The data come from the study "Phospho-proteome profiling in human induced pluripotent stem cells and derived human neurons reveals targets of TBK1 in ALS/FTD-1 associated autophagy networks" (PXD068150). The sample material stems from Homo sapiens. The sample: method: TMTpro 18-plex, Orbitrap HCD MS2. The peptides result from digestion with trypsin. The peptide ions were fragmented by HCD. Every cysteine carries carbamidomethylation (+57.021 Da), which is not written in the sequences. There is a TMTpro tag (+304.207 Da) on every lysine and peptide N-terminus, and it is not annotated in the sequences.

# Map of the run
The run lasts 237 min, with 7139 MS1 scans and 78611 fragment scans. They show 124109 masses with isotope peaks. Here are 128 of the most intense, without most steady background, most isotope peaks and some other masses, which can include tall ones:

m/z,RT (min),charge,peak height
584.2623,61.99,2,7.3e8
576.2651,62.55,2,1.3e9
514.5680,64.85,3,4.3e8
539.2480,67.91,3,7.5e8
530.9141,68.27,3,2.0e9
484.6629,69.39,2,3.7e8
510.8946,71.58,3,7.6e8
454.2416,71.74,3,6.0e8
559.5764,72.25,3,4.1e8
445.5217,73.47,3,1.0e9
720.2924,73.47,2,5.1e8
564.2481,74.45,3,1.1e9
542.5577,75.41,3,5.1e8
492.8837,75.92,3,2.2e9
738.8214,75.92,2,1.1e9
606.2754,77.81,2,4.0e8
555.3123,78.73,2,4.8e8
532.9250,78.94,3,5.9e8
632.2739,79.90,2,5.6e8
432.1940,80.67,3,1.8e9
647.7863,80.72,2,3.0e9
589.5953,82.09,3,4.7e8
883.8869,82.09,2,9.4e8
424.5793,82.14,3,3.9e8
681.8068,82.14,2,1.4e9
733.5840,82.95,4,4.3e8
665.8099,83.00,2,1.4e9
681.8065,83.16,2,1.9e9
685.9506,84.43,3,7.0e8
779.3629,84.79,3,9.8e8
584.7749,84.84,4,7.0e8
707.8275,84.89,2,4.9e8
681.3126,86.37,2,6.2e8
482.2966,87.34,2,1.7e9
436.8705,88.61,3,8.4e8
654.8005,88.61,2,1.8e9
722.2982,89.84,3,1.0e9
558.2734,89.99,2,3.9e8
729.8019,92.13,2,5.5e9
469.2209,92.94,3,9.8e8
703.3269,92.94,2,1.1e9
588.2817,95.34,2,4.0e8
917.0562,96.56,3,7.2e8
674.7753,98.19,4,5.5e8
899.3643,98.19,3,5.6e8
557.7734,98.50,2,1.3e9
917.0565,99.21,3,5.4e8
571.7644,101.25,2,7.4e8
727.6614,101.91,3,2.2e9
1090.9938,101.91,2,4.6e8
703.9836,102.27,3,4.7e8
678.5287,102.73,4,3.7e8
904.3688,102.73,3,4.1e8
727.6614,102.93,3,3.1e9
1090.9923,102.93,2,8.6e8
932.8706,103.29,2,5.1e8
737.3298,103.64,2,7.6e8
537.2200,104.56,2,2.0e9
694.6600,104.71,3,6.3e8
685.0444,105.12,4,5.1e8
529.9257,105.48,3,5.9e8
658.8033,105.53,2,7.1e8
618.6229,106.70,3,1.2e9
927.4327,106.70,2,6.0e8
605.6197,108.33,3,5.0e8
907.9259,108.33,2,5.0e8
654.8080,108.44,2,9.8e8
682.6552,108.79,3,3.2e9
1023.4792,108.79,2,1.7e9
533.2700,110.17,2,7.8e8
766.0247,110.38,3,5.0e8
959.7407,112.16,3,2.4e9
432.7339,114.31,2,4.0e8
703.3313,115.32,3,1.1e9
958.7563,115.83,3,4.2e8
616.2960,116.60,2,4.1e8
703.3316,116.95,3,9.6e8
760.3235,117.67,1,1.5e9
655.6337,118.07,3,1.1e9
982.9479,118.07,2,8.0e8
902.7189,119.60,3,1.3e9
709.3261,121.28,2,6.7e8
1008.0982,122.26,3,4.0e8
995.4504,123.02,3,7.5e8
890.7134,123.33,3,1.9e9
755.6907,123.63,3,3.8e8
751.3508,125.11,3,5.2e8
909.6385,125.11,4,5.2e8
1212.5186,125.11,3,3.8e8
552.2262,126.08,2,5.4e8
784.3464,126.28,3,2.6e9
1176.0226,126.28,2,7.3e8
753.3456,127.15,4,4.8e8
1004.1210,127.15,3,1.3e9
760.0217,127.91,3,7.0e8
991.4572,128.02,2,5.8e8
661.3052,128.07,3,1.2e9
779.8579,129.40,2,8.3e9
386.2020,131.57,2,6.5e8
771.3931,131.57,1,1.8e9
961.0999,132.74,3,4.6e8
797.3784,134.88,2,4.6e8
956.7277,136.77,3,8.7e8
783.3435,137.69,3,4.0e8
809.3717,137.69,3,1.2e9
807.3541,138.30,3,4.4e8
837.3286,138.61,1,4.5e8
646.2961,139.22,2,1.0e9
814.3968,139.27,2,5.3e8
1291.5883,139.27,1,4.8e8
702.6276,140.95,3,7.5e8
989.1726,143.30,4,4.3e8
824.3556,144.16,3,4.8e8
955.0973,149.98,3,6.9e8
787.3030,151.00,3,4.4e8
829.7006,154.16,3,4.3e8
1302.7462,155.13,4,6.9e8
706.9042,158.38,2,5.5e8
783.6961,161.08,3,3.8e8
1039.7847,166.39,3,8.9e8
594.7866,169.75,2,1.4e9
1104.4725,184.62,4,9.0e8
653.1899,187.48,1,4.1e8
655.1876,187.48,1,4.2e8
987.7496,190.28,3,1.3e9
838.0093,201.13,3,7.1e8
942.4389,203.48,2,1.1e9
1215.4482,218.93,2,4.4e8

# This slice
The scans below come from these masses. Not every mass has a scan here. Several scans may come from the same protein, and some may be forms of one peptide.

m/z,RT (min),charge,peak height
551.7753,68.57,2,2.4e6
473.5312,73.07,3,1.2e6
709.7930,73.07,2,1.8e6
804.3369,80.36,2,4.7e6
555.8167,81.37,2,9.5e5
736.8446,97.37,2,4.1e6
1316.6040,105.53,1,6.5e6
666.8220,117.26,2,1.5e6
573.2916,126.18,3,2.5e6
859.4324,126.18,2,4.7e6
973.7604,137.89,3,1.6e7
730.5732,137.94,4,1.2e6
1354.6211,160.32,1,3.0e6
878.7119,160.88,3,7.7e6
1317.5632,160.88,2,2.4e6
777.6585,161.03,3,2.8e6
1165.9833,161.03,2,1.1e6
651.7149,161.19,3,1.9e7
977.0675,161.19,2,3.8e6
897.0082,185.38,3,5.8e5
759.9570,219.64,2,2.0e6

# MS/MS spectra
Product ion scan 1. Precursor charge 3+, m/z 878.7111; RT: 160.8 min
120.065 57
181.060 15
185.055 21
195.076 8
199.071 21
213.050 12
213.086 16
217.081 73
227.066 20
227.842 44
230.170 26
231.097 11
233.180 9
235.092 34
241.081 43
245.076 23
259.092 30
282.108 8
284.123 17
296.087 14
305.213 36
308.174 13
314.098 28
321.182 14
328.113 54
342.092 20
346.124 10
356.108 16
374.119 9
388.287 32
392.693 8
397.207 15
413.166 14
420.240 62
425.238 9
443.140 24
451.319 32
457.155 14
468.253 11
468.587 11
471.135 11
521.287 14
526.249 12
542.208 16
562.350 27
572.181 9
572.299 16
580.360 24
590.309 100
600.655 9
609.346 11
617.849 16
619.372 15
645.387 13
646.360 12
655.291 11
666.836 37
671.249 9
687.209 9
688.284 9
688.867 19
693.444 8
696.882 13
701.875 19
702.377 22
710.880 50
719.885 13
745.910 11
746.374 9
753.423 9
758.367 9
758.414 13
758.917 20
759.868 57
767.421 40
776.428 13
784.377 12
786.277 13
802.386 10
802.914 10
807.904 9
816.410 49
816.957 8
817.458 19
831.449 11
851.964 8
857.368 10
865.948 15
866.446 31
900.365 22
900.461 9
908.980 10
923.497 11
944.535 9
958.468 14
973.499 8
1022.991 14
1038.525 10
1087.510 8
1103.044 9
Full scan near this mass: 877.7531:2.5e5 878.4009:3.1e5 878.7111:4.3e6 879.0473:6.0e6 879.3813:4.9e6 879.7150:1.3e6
Candidate peptides:
1. DTS[Phospho]PDKGELVS[Phospho]DEEEDT | firm, 99%
Marked peaks: 120.07 (y1), 235.09 (y2), 420.24 (b1), 521.29 (b2), 688.28 (b3), 900.37 (b5), 666.84 (b6²⁺), 759.87 (b8²⁺), 816.41 (b9²⁺), 865.95 (b10²⁺), 217.08 (y2-H2O), 346.12 (y3-H2O), 590.31 (b3-H3PO4), 802.39 (b5-H3PO4), 617.85 (b6-H3PO4²⁺), 646.36 (b7-H3PO4²⁺), 710.88 (b8-H3PO4²⁺), 767.42 (b9-H3PO4²⁺), 807.90 (b9-NH3²⁺), 816.96 (b10-H3PO4²⁺), 900.46 (b11-H3PO4²⁺), 356.11 (internal DEE-H2O), 374.12 (internal DEE), 619.37 (internal KGE), 645.39 (internal PDK), 831.45 (internal PDKGE), 944.54 (internal PDKGEL), 305.21 (cleaved tag), 866.45 (b10²⁺+i)

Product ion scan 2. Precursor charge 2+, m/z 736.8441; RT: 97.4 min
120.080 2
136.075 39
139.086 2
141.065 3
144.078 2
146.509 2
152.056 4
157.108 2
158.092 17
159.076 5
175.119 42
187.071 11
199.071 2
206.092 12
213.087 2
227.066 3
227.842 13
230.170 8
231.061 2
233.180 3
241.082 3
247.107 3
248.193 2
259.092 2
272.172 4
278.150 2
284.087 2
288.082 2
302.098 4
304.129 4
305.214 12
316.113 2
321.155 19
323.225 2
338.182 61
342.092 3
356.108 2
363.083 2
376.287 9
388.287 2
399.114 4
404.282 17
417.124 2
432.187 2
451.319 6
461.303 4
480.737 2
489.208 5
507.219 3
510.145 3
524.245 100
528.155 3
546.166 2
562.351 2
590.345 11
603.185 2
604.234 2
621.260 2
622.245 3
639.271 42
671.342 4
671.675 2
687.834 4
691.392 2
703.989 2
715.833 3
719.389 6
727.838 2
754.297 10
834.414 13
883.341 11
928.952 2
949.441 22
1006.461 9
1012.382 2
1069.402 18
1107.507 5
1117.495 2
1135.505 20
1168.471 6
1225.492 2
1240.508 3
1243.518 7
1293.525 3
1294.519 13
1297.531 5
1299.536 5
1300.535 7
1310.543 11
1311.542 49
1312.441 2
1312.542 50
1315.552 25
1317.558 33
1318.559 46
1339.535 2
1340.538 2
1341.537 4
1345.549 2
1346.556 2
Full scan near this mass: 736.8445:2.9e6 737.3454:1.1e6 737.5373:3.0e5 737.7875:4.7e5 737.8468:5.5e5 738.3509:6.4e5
Candidate peptides:
1. VGEEDDGEYR | firm, 99%
Marked peaks: 175.12 (y1), 338.18 (y2), 524.25 (y4), 639.27 (y5), 754.30 (y6), 883.34 (y7), 1012.38 (y8), 1069.40 (y9), 404.28 (b1), 461.30 (b2), 590.35 (b3), 719.39 (b4), 834.41 (b5), 949.44 (b6), 1006.46 (b7), 1135.51 (b8), 157.11 (y1-H2O), 158.09 (y1-NH3), 321.16 (y2-NH3), 507.22 (y4-NH3), 621.26 (y5-H2O), 622.25 (y5-NH3), 1117.50 (b8-H2O), 376.29 (a1), 562.35 (a3), 691.39 (a4), 1107.51 (a8), 727.84 (precursor-H2O²⁺), 159.08 (internal GE-CO), 187.07 (internal GE), 231.06 (internal DD), 241.08 (internal EE-H2O), 259.09 (internal EE), 284.09 (internal DGE-H2O), 288.08 (internal DDG), 302.10 (internal DGE), 316.11 (internal GEE), 417.12 (internal EDDG), 136.08 (imm(Y)), 305.21 (cleaved tag)

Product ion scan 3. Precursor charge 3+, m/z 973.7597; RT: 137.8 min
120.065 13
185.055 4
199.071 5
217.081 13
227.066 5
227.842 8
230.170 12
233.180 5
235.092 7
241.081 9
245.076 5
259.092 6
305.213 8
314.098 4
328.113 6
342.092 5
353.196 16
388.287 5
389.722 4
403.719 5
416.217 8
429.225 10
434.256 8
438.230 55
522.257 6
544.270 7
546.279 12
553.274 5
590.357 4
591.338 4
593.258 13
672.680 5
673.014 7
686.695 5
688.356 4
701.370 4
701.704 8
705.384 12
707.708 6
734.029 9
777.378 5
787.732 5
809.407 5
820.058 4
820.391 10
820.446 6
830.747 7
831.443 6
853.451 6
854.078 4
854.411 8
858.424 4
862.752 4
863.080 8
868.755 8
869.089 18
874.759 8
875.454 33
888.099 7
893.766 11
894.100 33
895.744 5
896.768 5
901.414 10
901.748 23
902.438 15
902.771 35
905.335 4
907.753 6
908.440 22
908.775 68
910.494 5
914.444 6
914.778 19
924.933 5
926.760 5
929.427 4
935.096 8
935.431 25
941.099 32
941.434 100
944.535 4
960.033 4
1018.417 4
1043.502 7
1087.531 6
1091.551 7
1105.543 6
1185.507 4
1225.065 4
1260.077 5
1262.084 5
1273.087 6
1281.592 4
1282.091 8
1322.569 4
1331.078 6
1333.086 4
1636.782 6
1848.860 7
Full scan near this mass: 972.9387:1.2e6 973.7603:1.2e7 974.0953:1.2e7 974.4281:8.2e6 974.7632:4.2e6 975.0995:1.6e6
Against scan 1, this peptide measures about 285.15 Da heavier. The peaks in common include that scan's y1 and y2. Shifted by that mass, divided by the ion's charge: that scan's b1 to 705.38 (b3 here), b5 to 1185.51 (b7 here), b6²⁺ to 809.41 (b8²⁺ here), b8²⁺ to 902.44 (b10²⁺ here).
Candidate peptides:
1. ERDTS[Phospho]PDKGELVS[Phospho]DEEEDT | firm, 99%
Marked peaks: 120.07 (y1), 235.09 (y2), 434.26 (b1), 590.36 (b2), 705.38 (b3), 353.20 (b3²⁺), 403.72 (b4²⁺), 1185.51 (b7), 593.26 (b7²⁺), 809.41 (b8²⁺), 902.44 (b10²⁺), 217.08 (y2-H2O), 905.34 (y8-H3PO4), 1018.42 (y9-H3PO4), 1636.78 (y12-H3PO4), 1848.86 (y14-H3PO4), 924.93 (y14-H3PO4²⁺), 688.36 (b3-NH3), 875.45 (b5-H3PO4), 438.23 (b5-H3PO4²⁺), 1087.53 (b7-H3PO4), 544.27 (b7-H3PO4²⁺), 853.45 (b10-H3PO4²⁺), 941.10 (precursor-H3PO4³⁺), 944.54 (internal PDKGEL), 305.21 (cleaved tag), 941.43 (precursor-H3PO4³⁺+i)

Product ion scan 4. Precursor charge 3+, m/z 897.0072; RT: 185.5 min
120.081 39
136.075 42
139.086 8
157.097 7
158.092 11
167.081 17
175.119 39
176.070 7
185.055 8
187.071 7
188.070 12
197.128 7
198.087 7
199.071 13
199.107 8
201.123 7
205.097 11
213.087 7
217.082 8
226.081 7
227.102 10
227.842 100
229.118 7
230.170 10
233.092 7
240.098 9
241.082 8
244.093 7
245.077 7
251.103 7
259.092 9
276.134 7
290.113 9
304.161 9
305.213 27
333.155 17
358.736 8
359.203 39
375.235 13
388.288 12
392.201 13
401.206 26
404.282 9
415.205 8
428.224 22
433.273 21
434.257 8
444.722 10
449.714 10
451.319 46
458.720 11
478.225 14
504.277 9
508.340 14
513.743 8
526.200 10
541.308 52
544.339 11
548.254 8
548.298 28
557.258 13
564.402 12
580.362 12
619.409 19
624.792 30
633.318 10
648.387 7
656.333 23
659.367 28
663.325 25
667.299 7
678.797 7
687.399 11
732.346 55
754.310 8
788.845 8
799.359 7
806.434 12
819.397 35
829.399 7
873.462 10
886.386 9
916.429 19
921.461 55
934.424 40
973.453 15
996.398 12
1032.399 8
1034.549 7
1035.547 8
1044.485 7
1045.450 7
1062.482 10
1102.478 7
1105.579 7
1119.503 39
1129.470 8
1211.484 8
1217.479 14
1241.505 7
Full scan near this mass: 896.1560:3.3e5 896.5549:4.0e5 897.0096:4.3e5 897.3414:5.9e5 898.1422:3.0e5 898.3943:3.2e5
Candidate peptides:
1. QDDS[Phospho]PSGAS[Phospho]YGQDYDLS[Phospho]PSR | good, 90%
2. QDDS[Phospho]PSGASY[Phospho]GQDYDLS[Phospho]PSR | speculative, 10%
These differ only in where the modification sits.
Marked peaks (best match): 175.12 (y1), 359.20 (y3), 526.20 (y4), 754.31 (y6), 1032.40 (y8), 1217.48 (y10), 433.27 (b1), 548.30 (b2), 663.33 (b3), 158.09 (y1-NH3), 428.22 (y4-H3PO4), 541.31 (y5-H3PO4), 656.33 (y6-H3PO4), 819.40 (y7-H3PO4), 934.42 (y8-H3PO4), 1062.48 (y9-H3PO4), 1119.50 (y10-H3PO4), 732.35 (b4-H3PO4), 829.40 (b5-H3PO4), 916.43 (b6-H3PO4), 996.40 (b6-H2O), 973.45 (b7-H3PO4), 1044.49 (b8-H3PO4), 1211.48 (b9-H3PO4), 136.08 (imm(Y)), 305.21 (cleaved tag)

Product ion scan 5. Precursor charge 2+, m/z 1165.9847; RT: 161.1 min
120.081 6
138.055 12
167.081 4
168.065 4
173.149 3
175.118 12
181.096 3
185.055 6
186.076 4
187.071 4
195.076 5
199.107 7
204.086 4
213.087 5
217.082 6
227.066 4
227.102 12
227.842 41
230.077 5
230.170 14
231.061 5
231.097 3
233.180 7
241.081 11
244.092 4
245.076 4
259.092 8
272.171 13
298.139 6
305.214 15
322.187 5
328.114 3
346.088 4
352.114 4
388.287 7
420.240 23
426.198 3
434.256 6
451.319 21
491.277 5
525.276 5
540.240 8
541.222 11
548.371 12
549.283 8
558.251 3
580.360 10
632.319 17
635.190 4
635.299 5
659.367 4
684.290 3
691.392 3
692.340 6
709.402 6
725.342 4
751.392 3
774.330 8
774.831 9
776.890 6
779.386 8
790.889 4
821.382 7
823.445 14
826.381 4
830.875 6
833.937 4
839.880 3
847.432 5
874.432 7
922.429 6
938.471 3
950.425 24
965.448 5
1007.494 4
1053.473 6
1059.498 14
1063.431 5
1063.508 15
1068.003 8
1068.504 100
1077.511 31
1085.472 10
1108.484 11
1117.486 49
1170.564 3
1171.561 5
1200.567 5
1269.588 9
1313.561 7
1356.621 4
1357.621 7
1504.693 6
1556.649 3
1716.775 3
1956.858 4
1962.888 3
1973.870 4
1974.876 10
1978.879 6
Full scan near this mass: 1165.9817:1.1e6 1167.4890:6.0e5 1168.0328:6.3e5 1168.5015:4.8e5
Candidate peptides:
1. DET[Phospho]FGEYS[Phospho]DNEEK | firm, 99%
Marked peaks: 451.32 (y1), 580.36 (y2), 709.40 (y3), 823.45 (y4), 938.47 (y5), 420.24 (b1), 549.28 (b2), 1063.43 (b6), 691.39 (y3-H2O), 1007.49 (y6-H3PO4), 1170.56 (y7-H3PO4), 1356.62 (y9-H3PO4), 632.32 (b3-H3PO4), 779.39 (b4-H3PO4), 965.45 (b6-H3PO4), 120.08 (imm(F)), 305.21 (cleaved tag)

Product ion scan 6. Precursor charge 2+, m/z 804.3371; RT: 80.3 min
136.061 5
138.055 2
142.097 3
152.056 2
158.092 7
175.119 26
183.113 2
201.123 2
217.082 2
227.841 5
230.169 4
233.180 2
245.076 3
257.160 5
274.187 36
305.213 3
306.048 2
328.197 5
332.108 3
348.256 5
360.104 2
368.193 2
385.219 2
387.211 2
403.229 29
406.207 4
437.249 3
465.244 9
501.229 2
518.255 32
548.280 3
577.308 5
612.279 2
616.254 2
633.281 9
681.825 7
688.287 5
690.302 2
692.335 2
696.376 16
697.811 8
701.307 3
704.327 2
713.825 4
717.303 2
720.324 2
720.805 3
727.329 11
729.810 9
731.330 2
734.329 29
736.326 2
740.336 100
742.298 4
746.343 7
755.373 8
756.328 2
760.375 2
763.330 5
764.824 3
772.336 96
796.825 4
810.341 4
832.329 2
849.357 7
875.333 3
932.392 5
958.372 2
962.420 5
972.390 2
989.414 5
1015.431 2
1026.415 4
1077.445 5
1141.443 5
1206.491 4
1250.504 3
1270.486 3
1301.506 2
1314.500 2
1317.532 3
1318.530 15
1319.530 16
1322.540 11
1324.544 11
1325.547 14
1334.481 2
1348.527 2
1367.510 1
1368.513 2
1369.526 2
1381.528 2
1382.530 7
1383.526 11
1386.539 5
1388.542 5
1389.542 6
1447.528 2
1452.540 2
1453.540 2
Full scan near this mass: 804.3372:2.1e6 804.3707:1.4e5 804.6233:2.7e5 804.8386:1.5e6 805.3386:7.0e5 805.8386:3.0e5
Candidate peptides:
1. CM[Oxidation]M[Oxidation]DTDDEVR | firm, 99%
Marked peaks: 175.12 (y1), 274.19 (y2), 403.23 (y3), 518.26 (y4), 633.28 (y5), 734.33 (y6), 849.36 (y7), 465.24 (b1), 612.28 (b2), 1334.48 (b8), 158.09 (y1-NH3), 257.16 (y2-NH3), 385.22 (y3-H2O), 501.23 (y4-NH3), 616.25 (y5-NH3), 717.30 (y6-NH3), 832.33 (y7-NH3), 932.39 (y8-CH4SO), 548.28 (b2-CH4SO), 810.34 (b4-CH4SO), 1026.42 (b6-CH4SO), 1141.44 (b7-CH4SO), 1270.49 (b8-CH4SO), 437.25 (a1), 772.34 (precursor-CH4SO²⁺), 332.11 (internal DTD), 360.10 (internal DDE), 305.21 (cleaved tag)

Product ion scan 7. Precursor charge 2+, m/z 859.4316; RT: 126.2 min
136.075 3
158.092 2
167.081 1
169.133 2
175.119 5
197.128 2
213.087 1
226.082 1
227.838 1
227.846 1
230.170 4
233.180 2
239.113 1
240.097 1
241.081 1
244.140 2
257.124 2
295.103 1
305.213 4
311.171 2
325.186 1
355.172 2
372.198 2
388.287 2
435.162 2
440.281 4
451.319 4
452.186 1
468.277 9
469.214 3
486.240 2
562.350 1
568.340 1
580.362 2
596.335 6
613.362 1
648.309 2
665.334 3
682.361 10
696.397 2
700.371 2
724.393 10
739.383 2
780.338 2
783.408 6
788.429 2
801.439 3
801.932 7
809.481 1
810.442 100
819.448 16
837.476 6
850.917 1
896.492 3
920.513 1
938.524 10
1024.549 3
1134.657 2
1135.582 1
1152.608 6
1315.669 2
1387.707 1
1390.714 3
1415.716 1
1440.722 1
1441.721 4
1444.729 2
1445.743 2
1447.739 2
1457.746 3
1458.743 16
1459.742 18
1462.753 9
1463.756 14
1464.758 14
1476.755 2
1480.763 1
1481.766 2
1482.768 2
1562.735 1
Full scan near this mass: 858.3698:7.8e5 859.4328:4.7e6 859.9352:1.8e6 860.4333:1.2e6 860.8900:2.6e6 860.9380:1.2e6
Candidate peptides:
1. YQQITPVNQS[Phospho]R | firm, 99%
Marked peaks: 175.12 (y1), 780.34 (y6), 468.28 (b1), 596.34 (b2), 724.39 (b3), 837.48 (b4), 938.52 (b5), 158.09 (y1-NH3), 244.14 (y2-H3PO4), 372.20 (y3-H3PO4), 486.24 (y4-H3PO4), 682.36 (y6-H3PO4), 783.41 (y7-H3PO4), 896.49 (y8-H3PO4), 1024.55 (y9-H3PO4), 1152.61 (y10-H3PO4), 920.51 (b5-H2O), 440.28 (a1), 568.34 (a2), 696.40 (a3), 809.48 (a4), 810.44 (precursor-H3PO4²⁺), 850.92 (precursor-NH3²⁺), 169.13 (internal PV-CO), 197.13 (internal PV), 257.12 (internal QQ), 311.17 (internal PVN), 136.08 (imm(Y)), 305.21 (cleaved tag)

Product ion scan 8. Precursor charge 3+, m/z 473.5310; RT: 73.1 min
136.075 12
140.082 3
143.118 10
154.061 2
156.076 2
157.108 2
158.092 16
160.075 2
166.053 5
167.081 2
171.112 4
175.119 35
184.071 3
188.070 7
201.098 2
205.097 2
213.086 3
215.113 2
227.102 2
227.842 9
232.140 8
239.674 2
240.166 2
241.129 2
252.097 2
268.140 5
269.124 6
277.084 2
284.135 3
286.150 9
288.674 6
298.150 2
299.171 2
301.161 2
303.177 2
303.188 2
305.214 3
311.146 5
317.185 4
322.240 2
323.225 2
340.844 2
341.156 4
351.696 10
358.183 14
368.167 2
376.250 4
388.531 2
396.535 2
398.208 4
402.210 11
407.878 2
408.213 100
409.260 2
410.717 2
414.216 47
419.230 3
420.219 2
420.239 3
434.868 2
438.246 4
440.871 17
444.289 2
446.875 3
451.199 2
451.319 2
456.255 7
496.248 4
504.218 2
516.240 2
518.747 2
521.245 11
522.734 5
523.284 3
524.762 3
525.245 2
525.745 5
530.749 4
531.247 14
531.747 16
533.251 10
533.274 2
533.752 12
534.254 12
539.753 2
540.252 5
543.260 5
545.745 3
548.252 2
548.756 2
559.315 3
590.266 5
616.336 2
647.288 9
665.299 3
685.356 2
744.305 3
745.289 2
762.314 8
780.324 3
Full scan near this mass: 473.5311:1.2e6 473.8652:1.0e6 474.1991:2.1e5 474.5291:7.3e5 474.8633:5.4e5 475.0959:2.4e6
Candidate peptides:
1. RDGS[Phospho]YGS[Phospho]GR | firm, 98%
Marked peaks: 175.12 (y1), 232.14 (y2), 288.67 (b2²⁺), 317.19 (b3²⁺), 157.11 (y1-H2O), 158.09 (y1-NH3), 215.11 (y2-NH3), 301.16 (y3-H3PO4), 358.18 (y4-H3PO4), 521.25 (y5-H3PO4), 559.32 (b2-NH3), 616.34 (b3-NH3), 351.70 (b4-H3PO4²⁺), 440.87 (precursor-H3PO4³⁺), 136.08 (imm(Y)), 305.21 (cleaved tag)

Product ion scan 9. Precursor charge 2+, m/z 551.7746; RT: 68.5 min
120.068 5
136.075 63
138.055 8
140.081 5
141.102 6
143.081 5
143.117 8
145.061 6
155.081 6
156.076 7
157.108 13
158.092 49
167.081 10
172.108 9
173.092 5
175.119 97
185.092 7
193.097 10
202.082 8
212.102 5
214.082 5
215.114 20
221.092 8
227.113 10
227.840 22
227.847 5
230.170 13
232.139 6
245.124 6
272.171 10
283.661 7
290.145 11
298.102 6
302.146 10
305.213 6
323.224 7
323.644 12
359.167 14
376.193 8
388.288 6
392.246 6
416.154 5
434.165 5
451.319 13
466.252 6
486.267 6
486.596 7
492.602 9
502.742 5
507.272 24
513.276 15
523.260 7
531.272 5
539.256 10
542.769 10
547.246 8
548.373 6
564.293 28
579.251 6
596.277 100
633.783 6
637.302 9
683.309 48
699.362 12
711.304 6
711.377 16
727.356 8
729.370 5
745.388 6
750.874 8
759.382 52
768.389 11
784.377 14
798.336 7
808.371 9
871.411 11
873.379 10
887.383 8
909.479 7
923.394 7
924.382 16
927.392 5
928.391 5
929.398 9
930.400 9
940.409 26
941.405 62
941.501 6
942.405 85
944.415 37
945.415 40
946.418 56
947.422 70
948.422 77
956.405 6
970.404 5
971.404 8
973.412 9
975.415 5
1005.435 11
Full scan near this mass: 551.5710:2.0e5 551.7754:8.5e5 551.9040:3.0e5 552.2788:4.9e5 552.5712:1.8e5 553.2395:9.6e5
Candidate peptides:
1. DGSYGSGR | good, 90%
2. DSGYGSGR | speculative, 5%
The order of two neighbouring residues is in doubt.
Marked peaks (best match): 175.12 (y1), 232.14 (y2), 376.19 (y4), 539.26 (y5), 683.31 (y7), 564.29 (b3), 727.36 (b4), 784.38 (b5), 871.41 (b6), 157.11 (y1-H2O), 158.09 (y1-NH3), 215.11 (y2-NH3), 302.15 (y3-NH3), 359.17 (y4-NH3), 392.25 (a1), 699.36 (a4), 542.77 (precursor-H2O²⁺), 202.08 (internal GSG), 136.08 (imm(Y)), 305.21 (cleaved tag)

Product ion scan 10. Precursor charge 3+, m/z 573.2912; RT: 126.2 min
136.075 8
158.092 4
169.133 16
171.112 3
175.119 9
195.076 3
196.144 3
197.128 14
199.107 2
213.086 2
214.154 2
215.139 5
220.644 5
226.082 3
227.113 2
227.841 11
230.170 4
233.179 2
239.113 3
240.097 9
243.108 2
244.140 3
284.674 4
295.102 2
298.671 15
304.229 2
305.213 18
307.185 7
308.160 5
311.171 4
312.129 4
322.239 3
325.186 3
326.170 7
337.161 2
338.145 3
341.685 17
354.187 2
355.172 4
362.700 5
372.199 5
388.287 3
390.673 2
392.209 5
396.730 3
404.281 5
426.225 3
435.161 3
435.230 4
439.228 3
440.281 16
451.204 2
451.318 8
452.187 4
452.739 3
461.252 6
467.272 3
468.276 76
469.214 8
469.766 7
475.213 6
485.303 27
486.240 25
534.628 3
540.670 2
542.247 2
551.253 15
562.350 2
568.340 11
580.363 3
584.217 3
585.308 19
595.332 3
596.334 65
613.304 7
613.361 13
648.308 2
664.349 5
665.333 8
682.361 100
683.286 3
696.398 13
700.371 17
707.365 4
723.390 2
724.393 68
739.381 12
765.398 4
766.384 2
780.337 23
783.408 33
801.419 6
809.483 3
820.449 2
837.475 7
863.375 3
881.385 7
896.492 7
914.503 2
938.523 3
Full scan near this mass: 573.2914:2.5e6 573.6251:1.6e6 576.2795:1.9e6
Same neutral mass as scan 7, at another charge and at about the same time. Recurring here: scan 7's b1, b2, b3, b4, b5, y1 and y6.
Candidate peptides:
1. YQQITPVNQS[Phospho]R | firm, 99%
Marked peaks: 175.12 (y1), 584.22 (y4), 683.29 (y5), 780.34 (y6), 390.67 (y6²⁺), 881.39 (y7), 468.28 (b1), 596.33 (b2), 724.39 (b3), 837.48 (b4), 938.52 (b5), 158.09 (y1-NH3), 244.14 (y2-H3PO4), 372.20 (y3-H3PO4), 486.24 (y4-H3PO4), 585.31 (y5-H3PO4), 682.36 (y6-H3PO4), 341.69 (y6-H3PO4²⁺), 783.41 (y7-H3PO4), 863.38 (y7-H2O), 392.21 (y7-H3PO4²⁺), 896.49 (y8-H3PO4), 707.37 (b3-NH3), 820.45 (b4-NH3), 440.28 (a1), 568.34 (a2), 696.40 (a3), 809.48 (a4), 169.13 (internal PV-CO), 171.11 (internal TP-CO), 197.13 (internal PV), 199.11 (internal TP), 215.14 (internal IT), 243.11 (internal NQ), 311.17 (internal PVN), 439.23 (internal PVNQ), 136.08 (imm(Y)), 305.21 (cleaved tag)

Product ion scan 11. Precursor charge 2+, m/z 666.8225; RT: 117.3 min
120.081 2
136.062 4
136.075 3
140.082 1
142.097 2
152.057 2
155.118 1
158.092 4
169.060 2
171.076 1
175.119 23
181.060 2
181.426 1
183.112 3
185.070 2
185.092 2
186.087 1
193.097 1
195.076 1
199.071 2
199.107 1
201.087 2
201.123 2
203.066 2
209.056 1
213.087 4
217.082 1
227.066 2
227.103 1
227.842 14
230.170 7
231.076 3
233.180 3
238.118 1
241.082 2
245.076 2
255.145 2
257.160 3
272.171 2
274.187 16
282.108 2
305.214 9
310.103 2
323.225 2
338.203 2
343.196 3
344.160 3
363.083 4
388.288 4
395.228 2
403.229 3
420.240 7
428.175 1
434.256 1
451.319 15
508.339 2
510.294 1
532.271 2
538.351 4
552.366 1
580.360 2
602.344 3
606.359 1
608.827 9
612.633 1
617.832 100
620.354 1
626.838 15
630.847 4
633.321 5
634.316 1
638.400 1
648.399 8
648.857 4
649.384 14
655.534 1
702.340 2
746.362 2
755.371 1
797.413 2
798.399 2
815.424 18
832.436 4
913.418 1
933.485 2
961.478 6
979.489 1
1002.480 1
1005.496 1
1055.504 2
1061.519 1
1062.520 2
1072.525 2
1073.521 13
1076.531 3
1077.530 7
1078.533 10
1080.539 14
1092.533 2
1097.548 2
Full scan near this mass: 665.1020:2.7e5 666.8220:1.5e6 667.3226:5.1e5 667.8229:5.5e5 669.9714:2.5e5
Candidate peptides:
1. DLS[Phospho]TEEVR | good, 90%
2. DLST[Phospho]EEVR | speculative, 5%
These differ only in where the modification sits.
Marked peaks (best match): 175.12 (y1), 274.19 (y2), 403.23 (y3), 532.27 (y4), 633.32 (y5), 420.24 (b1), 158.09 (y1-NH3), 257.16 (y2-NH3), 702.34 (y6-H3PO4), 815.42 (y7-H3PO4), 602.34 (b3-H3PO4), 832.44 (b5-H3PO4), 961.48 (b6-H3PO4), 617.83 (precursor-H3PO4²⁺), 305.21 (cleaved tag)

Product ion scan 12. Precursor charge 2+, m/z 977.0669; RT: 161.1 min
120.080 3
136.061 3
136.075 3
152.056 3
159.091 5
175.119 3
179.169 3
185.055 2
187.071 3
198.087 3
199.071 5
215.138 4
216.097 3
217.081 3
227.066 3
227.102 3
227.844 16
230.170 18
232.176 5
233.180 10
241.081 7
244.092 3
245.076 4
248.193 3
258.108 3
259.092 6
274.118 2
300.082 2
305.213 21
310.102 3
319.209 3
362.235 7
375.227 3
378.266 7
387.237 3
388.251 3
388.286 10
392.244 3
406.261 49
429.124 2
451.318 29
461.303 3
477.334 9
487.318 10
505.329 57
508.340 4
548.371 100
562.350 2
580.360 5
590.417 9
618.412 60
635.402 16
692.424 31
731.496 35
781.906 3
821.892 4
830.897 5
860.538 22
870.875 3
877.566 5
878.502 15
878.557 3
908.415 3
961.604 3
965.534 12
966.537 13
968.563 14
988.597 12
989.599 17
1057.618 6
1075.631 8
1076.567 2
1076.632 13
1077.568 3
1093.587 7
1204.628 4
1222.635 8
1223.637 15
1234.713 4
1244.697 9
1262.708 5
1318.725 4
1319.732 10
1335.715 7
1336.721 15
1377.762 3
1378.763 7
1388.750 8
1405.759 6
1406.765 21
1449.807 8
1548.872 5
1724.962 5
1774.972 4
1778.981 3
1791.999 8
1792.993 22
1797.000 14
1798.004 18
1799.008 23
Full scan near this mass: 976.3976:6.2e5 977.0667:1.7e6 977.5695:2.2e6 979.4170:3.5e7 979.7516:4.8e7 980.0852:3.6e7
Candidate peptides:
1. TVIIEQSWGSPK | firm, 99%
Marked peaks: 451.32 (y1), 548.37 (y2), 635.40 (y3), 692.42 (y4), 878.50 (y5), 965.53 (y6), 1093.59 (y7), 1222.64 (y8), 1335.72 (y9), 406.26 (b1), 505.33 (b2), 618.41 (b3), 731.50 (b4), 860.54 (b5), 988.60 (b6), 1075.63 (b7), 1318.73 (b9), 1405.76 (b10), 1076.57 (y7-NH3), 1204.63 (y8-H2O), 487.32 (b2-H2O), 1057.62 (b7-H2O), 378.27 (a1), 477.33 (a2), 590.42 (a3), 1377.76 (a10), 198.09 (internal QS-H2O), 216.10 (internal QS), 258.11 (internal EQ), 274.12 (internal SW), 159.09 (imm(W)), 305.21 (cleaved tag), 966.54 (y6+i), 1077.57 (y7-NH3+i)

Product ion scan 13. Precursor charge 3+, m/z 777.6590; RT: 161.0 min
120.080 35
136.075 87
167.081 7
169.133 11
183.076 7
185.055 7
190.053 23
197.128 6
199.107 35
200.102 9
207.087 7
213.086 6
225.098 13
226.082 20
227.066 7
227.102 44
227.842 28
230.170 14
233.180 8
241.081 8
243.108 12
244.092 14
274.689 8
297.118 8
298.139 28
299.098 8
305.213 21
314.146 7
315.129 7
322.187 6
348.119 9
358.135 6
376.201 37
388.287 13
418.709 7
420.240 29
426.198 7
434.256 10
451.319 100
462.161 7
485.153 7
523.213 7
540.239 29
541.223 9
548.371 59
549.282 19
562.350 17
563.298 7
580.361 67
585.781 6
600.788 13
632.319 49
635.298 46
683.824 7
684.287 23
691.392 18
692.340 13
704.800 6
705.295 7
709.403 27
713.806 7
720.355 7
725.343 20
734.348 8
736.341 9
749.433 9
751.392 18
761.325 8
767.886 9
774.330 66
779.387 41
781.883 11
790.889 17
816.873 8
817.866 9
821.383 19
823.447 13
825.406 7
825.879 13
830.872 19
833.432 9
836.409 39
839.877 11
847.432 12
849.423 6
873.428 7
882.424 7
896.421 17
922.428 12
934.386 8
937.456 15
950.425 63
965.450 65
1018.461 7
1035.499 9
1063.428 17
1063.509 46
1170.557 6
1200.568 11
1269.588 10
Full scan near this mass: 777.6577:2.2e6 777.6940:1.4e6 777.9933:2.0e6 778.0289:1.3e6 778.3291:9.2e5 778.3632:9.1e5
Same neutral mass as scan 5, in a different charge state and at about the same time. Shared peaks include scan 5's b1, b2, b6, y1, y2, y3 and y4.
Candidate peptides:
1. DET[Phospho]FGEYS[Phospho]DNEEK | firm, 99%
Marked peaks: 451.32 (y1), 580.36 (y2), 709.40 (y3), 823.45 (y4), 420.24 (b1), 549.28 (b2), 934.39 (b5), 1063.43 (b6), 562.35 (y2-H2O), 691.39 (y3-H2O), 1170.56 (y7-H3PO4), 585.78 (y7-H3PO4²⁺), 632.32 (b3-H3PO4), 779.39 (b4-H3PO4), 836.41 (b5-H3PO4), 965.45 (b6-H3PO4), 120.08 (imm(F)), 136.08 (imm(Y)), 305.21 (cleaved tag)

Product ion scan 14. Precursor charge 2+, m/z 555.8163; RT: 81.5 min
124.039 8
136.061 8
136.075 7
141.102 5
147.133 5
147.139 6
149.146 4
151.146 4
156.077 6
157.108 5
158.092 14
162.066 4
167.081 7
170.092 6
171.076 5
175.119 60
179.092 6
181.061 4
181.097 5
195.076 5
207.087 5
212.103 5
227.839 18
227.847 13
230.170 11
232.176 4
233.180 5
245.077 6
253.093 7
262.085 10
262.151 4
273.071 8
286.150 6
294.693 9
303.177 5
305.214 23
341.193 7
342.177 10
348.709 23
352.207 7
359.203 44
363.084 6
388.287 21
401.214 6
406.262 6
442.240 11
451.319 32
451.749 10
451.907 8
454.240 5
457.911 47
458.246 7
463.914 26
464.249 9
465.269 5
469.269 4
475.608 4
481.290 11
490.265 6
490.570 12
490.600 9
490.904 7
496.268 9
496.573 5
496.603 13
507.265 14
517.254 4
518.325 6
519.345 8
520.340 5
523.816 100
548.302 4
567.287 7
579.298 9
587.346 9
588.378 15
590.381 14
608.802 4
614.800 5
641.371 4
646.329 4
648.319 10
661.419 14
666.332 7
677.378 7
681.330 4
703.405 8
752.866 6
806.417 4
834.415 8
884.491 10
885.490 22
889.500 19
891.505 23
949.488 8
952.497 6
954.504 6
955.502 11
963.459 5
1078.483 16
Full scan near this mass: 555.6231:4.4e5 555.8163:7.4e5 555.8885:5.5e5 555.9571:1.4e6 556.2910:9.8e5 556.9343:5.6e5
Candidate peptides:
1. TLAAM[Oxidation]QR | fair, 80%
Marked peaks: 175.12 (y1), 303.18 (y2), 406.26 (b1), 519.35 (b2), 590.38 (b3), 661.42 (b4), 157.11 (y1-H2O), 158.09 (y1-NH3), 286.15 (y2-NH3), 641.37 (y6-CH4SO), 523.82 (precursor-CH4SO²⁺), 305.21 (cleaved tag)

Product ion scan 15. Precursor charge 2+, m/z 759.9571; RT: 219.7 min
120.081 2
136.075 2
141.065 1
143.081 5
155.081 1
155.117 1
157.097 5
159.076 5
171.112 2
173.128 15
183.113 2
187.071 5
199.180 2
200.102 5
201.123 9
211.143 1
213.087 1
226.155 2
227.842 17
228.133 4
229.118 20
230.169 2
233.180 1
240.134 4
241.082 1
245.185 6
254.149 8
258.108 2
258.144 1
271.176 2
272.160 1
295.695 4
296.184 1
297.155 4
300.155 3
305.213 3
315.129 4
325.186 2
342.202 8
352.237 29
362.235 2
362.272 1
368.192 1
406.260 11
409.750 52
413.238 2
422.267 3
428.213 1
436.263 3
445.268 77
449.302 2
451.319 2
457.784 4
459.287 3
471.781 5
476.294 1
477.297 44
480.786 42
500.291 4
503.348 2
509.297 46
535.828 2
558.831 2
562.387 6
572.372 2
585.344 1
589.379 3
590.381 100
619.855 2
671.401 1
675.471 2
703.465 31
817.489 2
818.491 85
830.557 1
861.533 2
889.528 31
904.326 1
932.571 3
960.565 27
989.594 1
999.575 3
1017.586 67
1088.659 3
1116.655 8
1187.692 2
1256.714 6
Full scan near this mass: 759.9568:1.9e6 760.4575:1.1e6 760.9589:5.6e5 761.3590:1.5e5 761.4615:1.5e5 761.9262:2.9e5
Candidate peptides:
1. TALLDAAGVASLL | firm, 99%
Marked peaks: 245.19 (y2), 406.26 (b1), 477.30 (b2), 590.38 (b3), 703.47 (b4), 818.49 (b5), 889.53 (b6), 960.57 (b7), 1017.59 (b8), 1116.66 (b9), 1187.69 (b10), 459.29 (b2-H2O), 572.37 (b3-H2O), 999.58 (b8-H2O), 1256.71 (b11-H2O), 449.30 (a2), 562.39 (a3), 675.47 (a4), 861.53 (a6), 932.57 (a7), 989.59 (a8), 1088.66 (a9), 141.07 (internal AS-H2O), 143.08 (internal AA), 157.10 (internal GV), 159.08 (internal AS), 171.11 (internal VA), 173.13 (internal SL-CO), 183.11 (internal SL-H2O), 187.07 (internal DA), 200.10 (internal AAG), 201.12 (internal SL), 228.13 (internal AGV), 229.12 (internal LD), 240.13 (internal VAS-H2O), 254.15 (internal ASL-H2O), 258.11 (internal DAA), 258.14 (internal VAS), 272.16 (internal ASL), 300.16 (internal LDA), 315.13 (internal DAAG), 342.20 (internal LLD), 413.24 (internal ALLD), 305.21 (cleaved tag)

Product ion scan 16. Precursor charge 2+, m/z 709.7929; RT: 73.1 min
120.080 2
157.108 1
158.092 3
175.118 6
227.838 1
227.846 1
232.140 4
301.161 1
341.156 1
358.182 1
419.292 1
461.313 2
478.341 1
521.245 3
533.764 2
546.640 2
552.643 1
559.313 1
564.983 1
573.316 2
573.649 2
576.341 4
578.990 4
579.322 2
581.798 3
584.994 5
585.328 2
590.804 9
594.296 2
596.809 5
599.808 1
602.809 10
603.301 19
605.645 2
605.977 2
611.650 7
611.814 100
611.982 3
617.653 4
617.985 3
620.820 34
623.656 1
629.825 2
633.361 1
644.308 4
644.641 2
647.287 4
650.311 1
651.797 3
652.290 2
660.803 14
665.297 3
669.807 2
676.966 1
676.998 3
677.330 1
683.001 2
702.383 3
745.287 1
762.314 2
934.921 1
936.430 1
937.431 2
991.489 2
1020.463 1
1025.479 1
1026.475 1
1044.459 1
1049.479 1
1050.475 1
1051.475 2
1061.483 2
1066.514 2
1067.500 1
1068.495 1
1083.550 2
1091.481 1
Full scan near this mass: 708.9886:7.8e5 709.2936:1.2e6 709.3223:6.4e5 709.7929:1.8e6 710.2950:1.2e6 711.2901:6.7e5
Candidate peptides:
1. RDGS[Phospho]YGS[Phospho]GR | good, 90%
Marked peaks: 175.12 (y1), 232.14 (y2), 461.31 (b1), 576.34 (b2), 633.36 (b3), 157.11 (y1-H2O), 158.09 (y1-NH3), 301.16 (y3-H3PO4), 358.18 (y4-H3PO4), 521.25 (y5-H3PO4), 559.31 (b2-NH3), 702.38 (b4-H3PO4), 660.80 (precursor-H3PO4²⁺)

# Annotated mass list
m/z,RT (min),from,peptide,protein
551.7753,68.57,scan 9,DGSYGSGR,SRSF4
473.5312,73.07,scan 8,RDGS[Phospho]YGS[Phospho]GR,SRSF4
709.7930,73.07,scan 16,RDGS[Phospho]YGS[Phospho]GR,SRSF4
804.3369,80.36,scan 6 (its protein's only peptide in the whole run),CM[Oxidation]M[Oxidation]DTDDEVR,COPG2 (rests on one peptide)
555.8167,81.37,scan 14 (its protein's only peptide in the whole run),TLAAM[Oxidation]QR (uncertain),"INTS2, if the peptide is right (rests on one peptide)"
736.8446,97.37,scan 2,VGEEDDGEYR,L1CAM (or a close relative)
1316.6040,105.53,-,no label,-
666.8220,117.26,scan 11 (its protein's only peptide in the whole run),DLS[Phospho]TEEVR (site uncertain),MAP1A (rests on one peptide)
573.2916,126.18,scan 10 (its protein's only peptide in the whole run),YQQITPVNQS[Phospho]R,MAP3K20 (rests on one peptide)
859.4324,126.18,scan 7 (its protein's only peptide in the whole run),YQQITPVNQS[Phospho]R,MAP3K20 (rests on one peptide)
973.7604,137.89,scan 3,ERDTS[Phospho]PDKGELVS[Phospho]DEEEDT,TBC1D2B
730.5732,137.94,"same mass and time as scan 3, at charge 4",ERDTS[Phospho]PDKGELVS[Phospho]DEEEDT,TBC1D2B
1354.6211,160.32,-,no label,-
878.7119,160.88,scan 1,DTS[Phospho]PDKGELVS[Phospho]DEEEDT,TBC1D2B
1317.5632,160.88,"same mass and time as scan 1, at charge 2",DTS[Phospho]PDKGELVS[Phospho]DEEEDT,TBC1D2B
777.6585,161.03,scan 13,DET[Phospho]FGEYS[Phospho]DNEEK,L1CAM (or a close relative)
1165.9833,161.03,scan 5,DET[Phospho]FGEYS[Phospho]DNEEK,L1CAM (or a close relative)
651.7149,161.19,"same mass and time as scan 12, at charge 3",TVIIEQSWGSPK,HSPD1
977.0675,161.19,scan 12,TVIIEQSWGSPK,HSPD1
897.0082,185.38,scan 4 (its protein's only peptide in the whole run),QDDS[Phospho]PSGAS[Phospho]YGQDYDLS[Phospho]PSR (site uncertain),CDK12 (rests on one peptide)
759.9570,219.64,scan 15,TALLDAAGVASLL,HSPD1

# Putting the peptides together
- Scans 1 and 3: 2 peptides of TBC1 domain family member 2B (TBC1D2B, Q9UPU7). These scans cover residues 945-963 of its 963 residues.
- Scans 2, 5 and 13: 2 peptides of Isoform 2 of Neural cell adhesion molecule L1 (L1CAM, P32004-2). These scans cover residues 302-311 and 1170-1182 of its 1253 residues. Each could also come from a close relative.
- Scans 8, 9 and 16: 2 peptides of Serine/arginine-rich splicing factor 4 (SRSF4, Q08170). These scans cover residues 75-83 of its 494 residues.
- Scans 12 and 15: 2 peptides of 60 kDa heat shock protein, mitochondrial (HSPD1, P10809). These scans cover residues 61-72 and 527-539 of its 573 residues.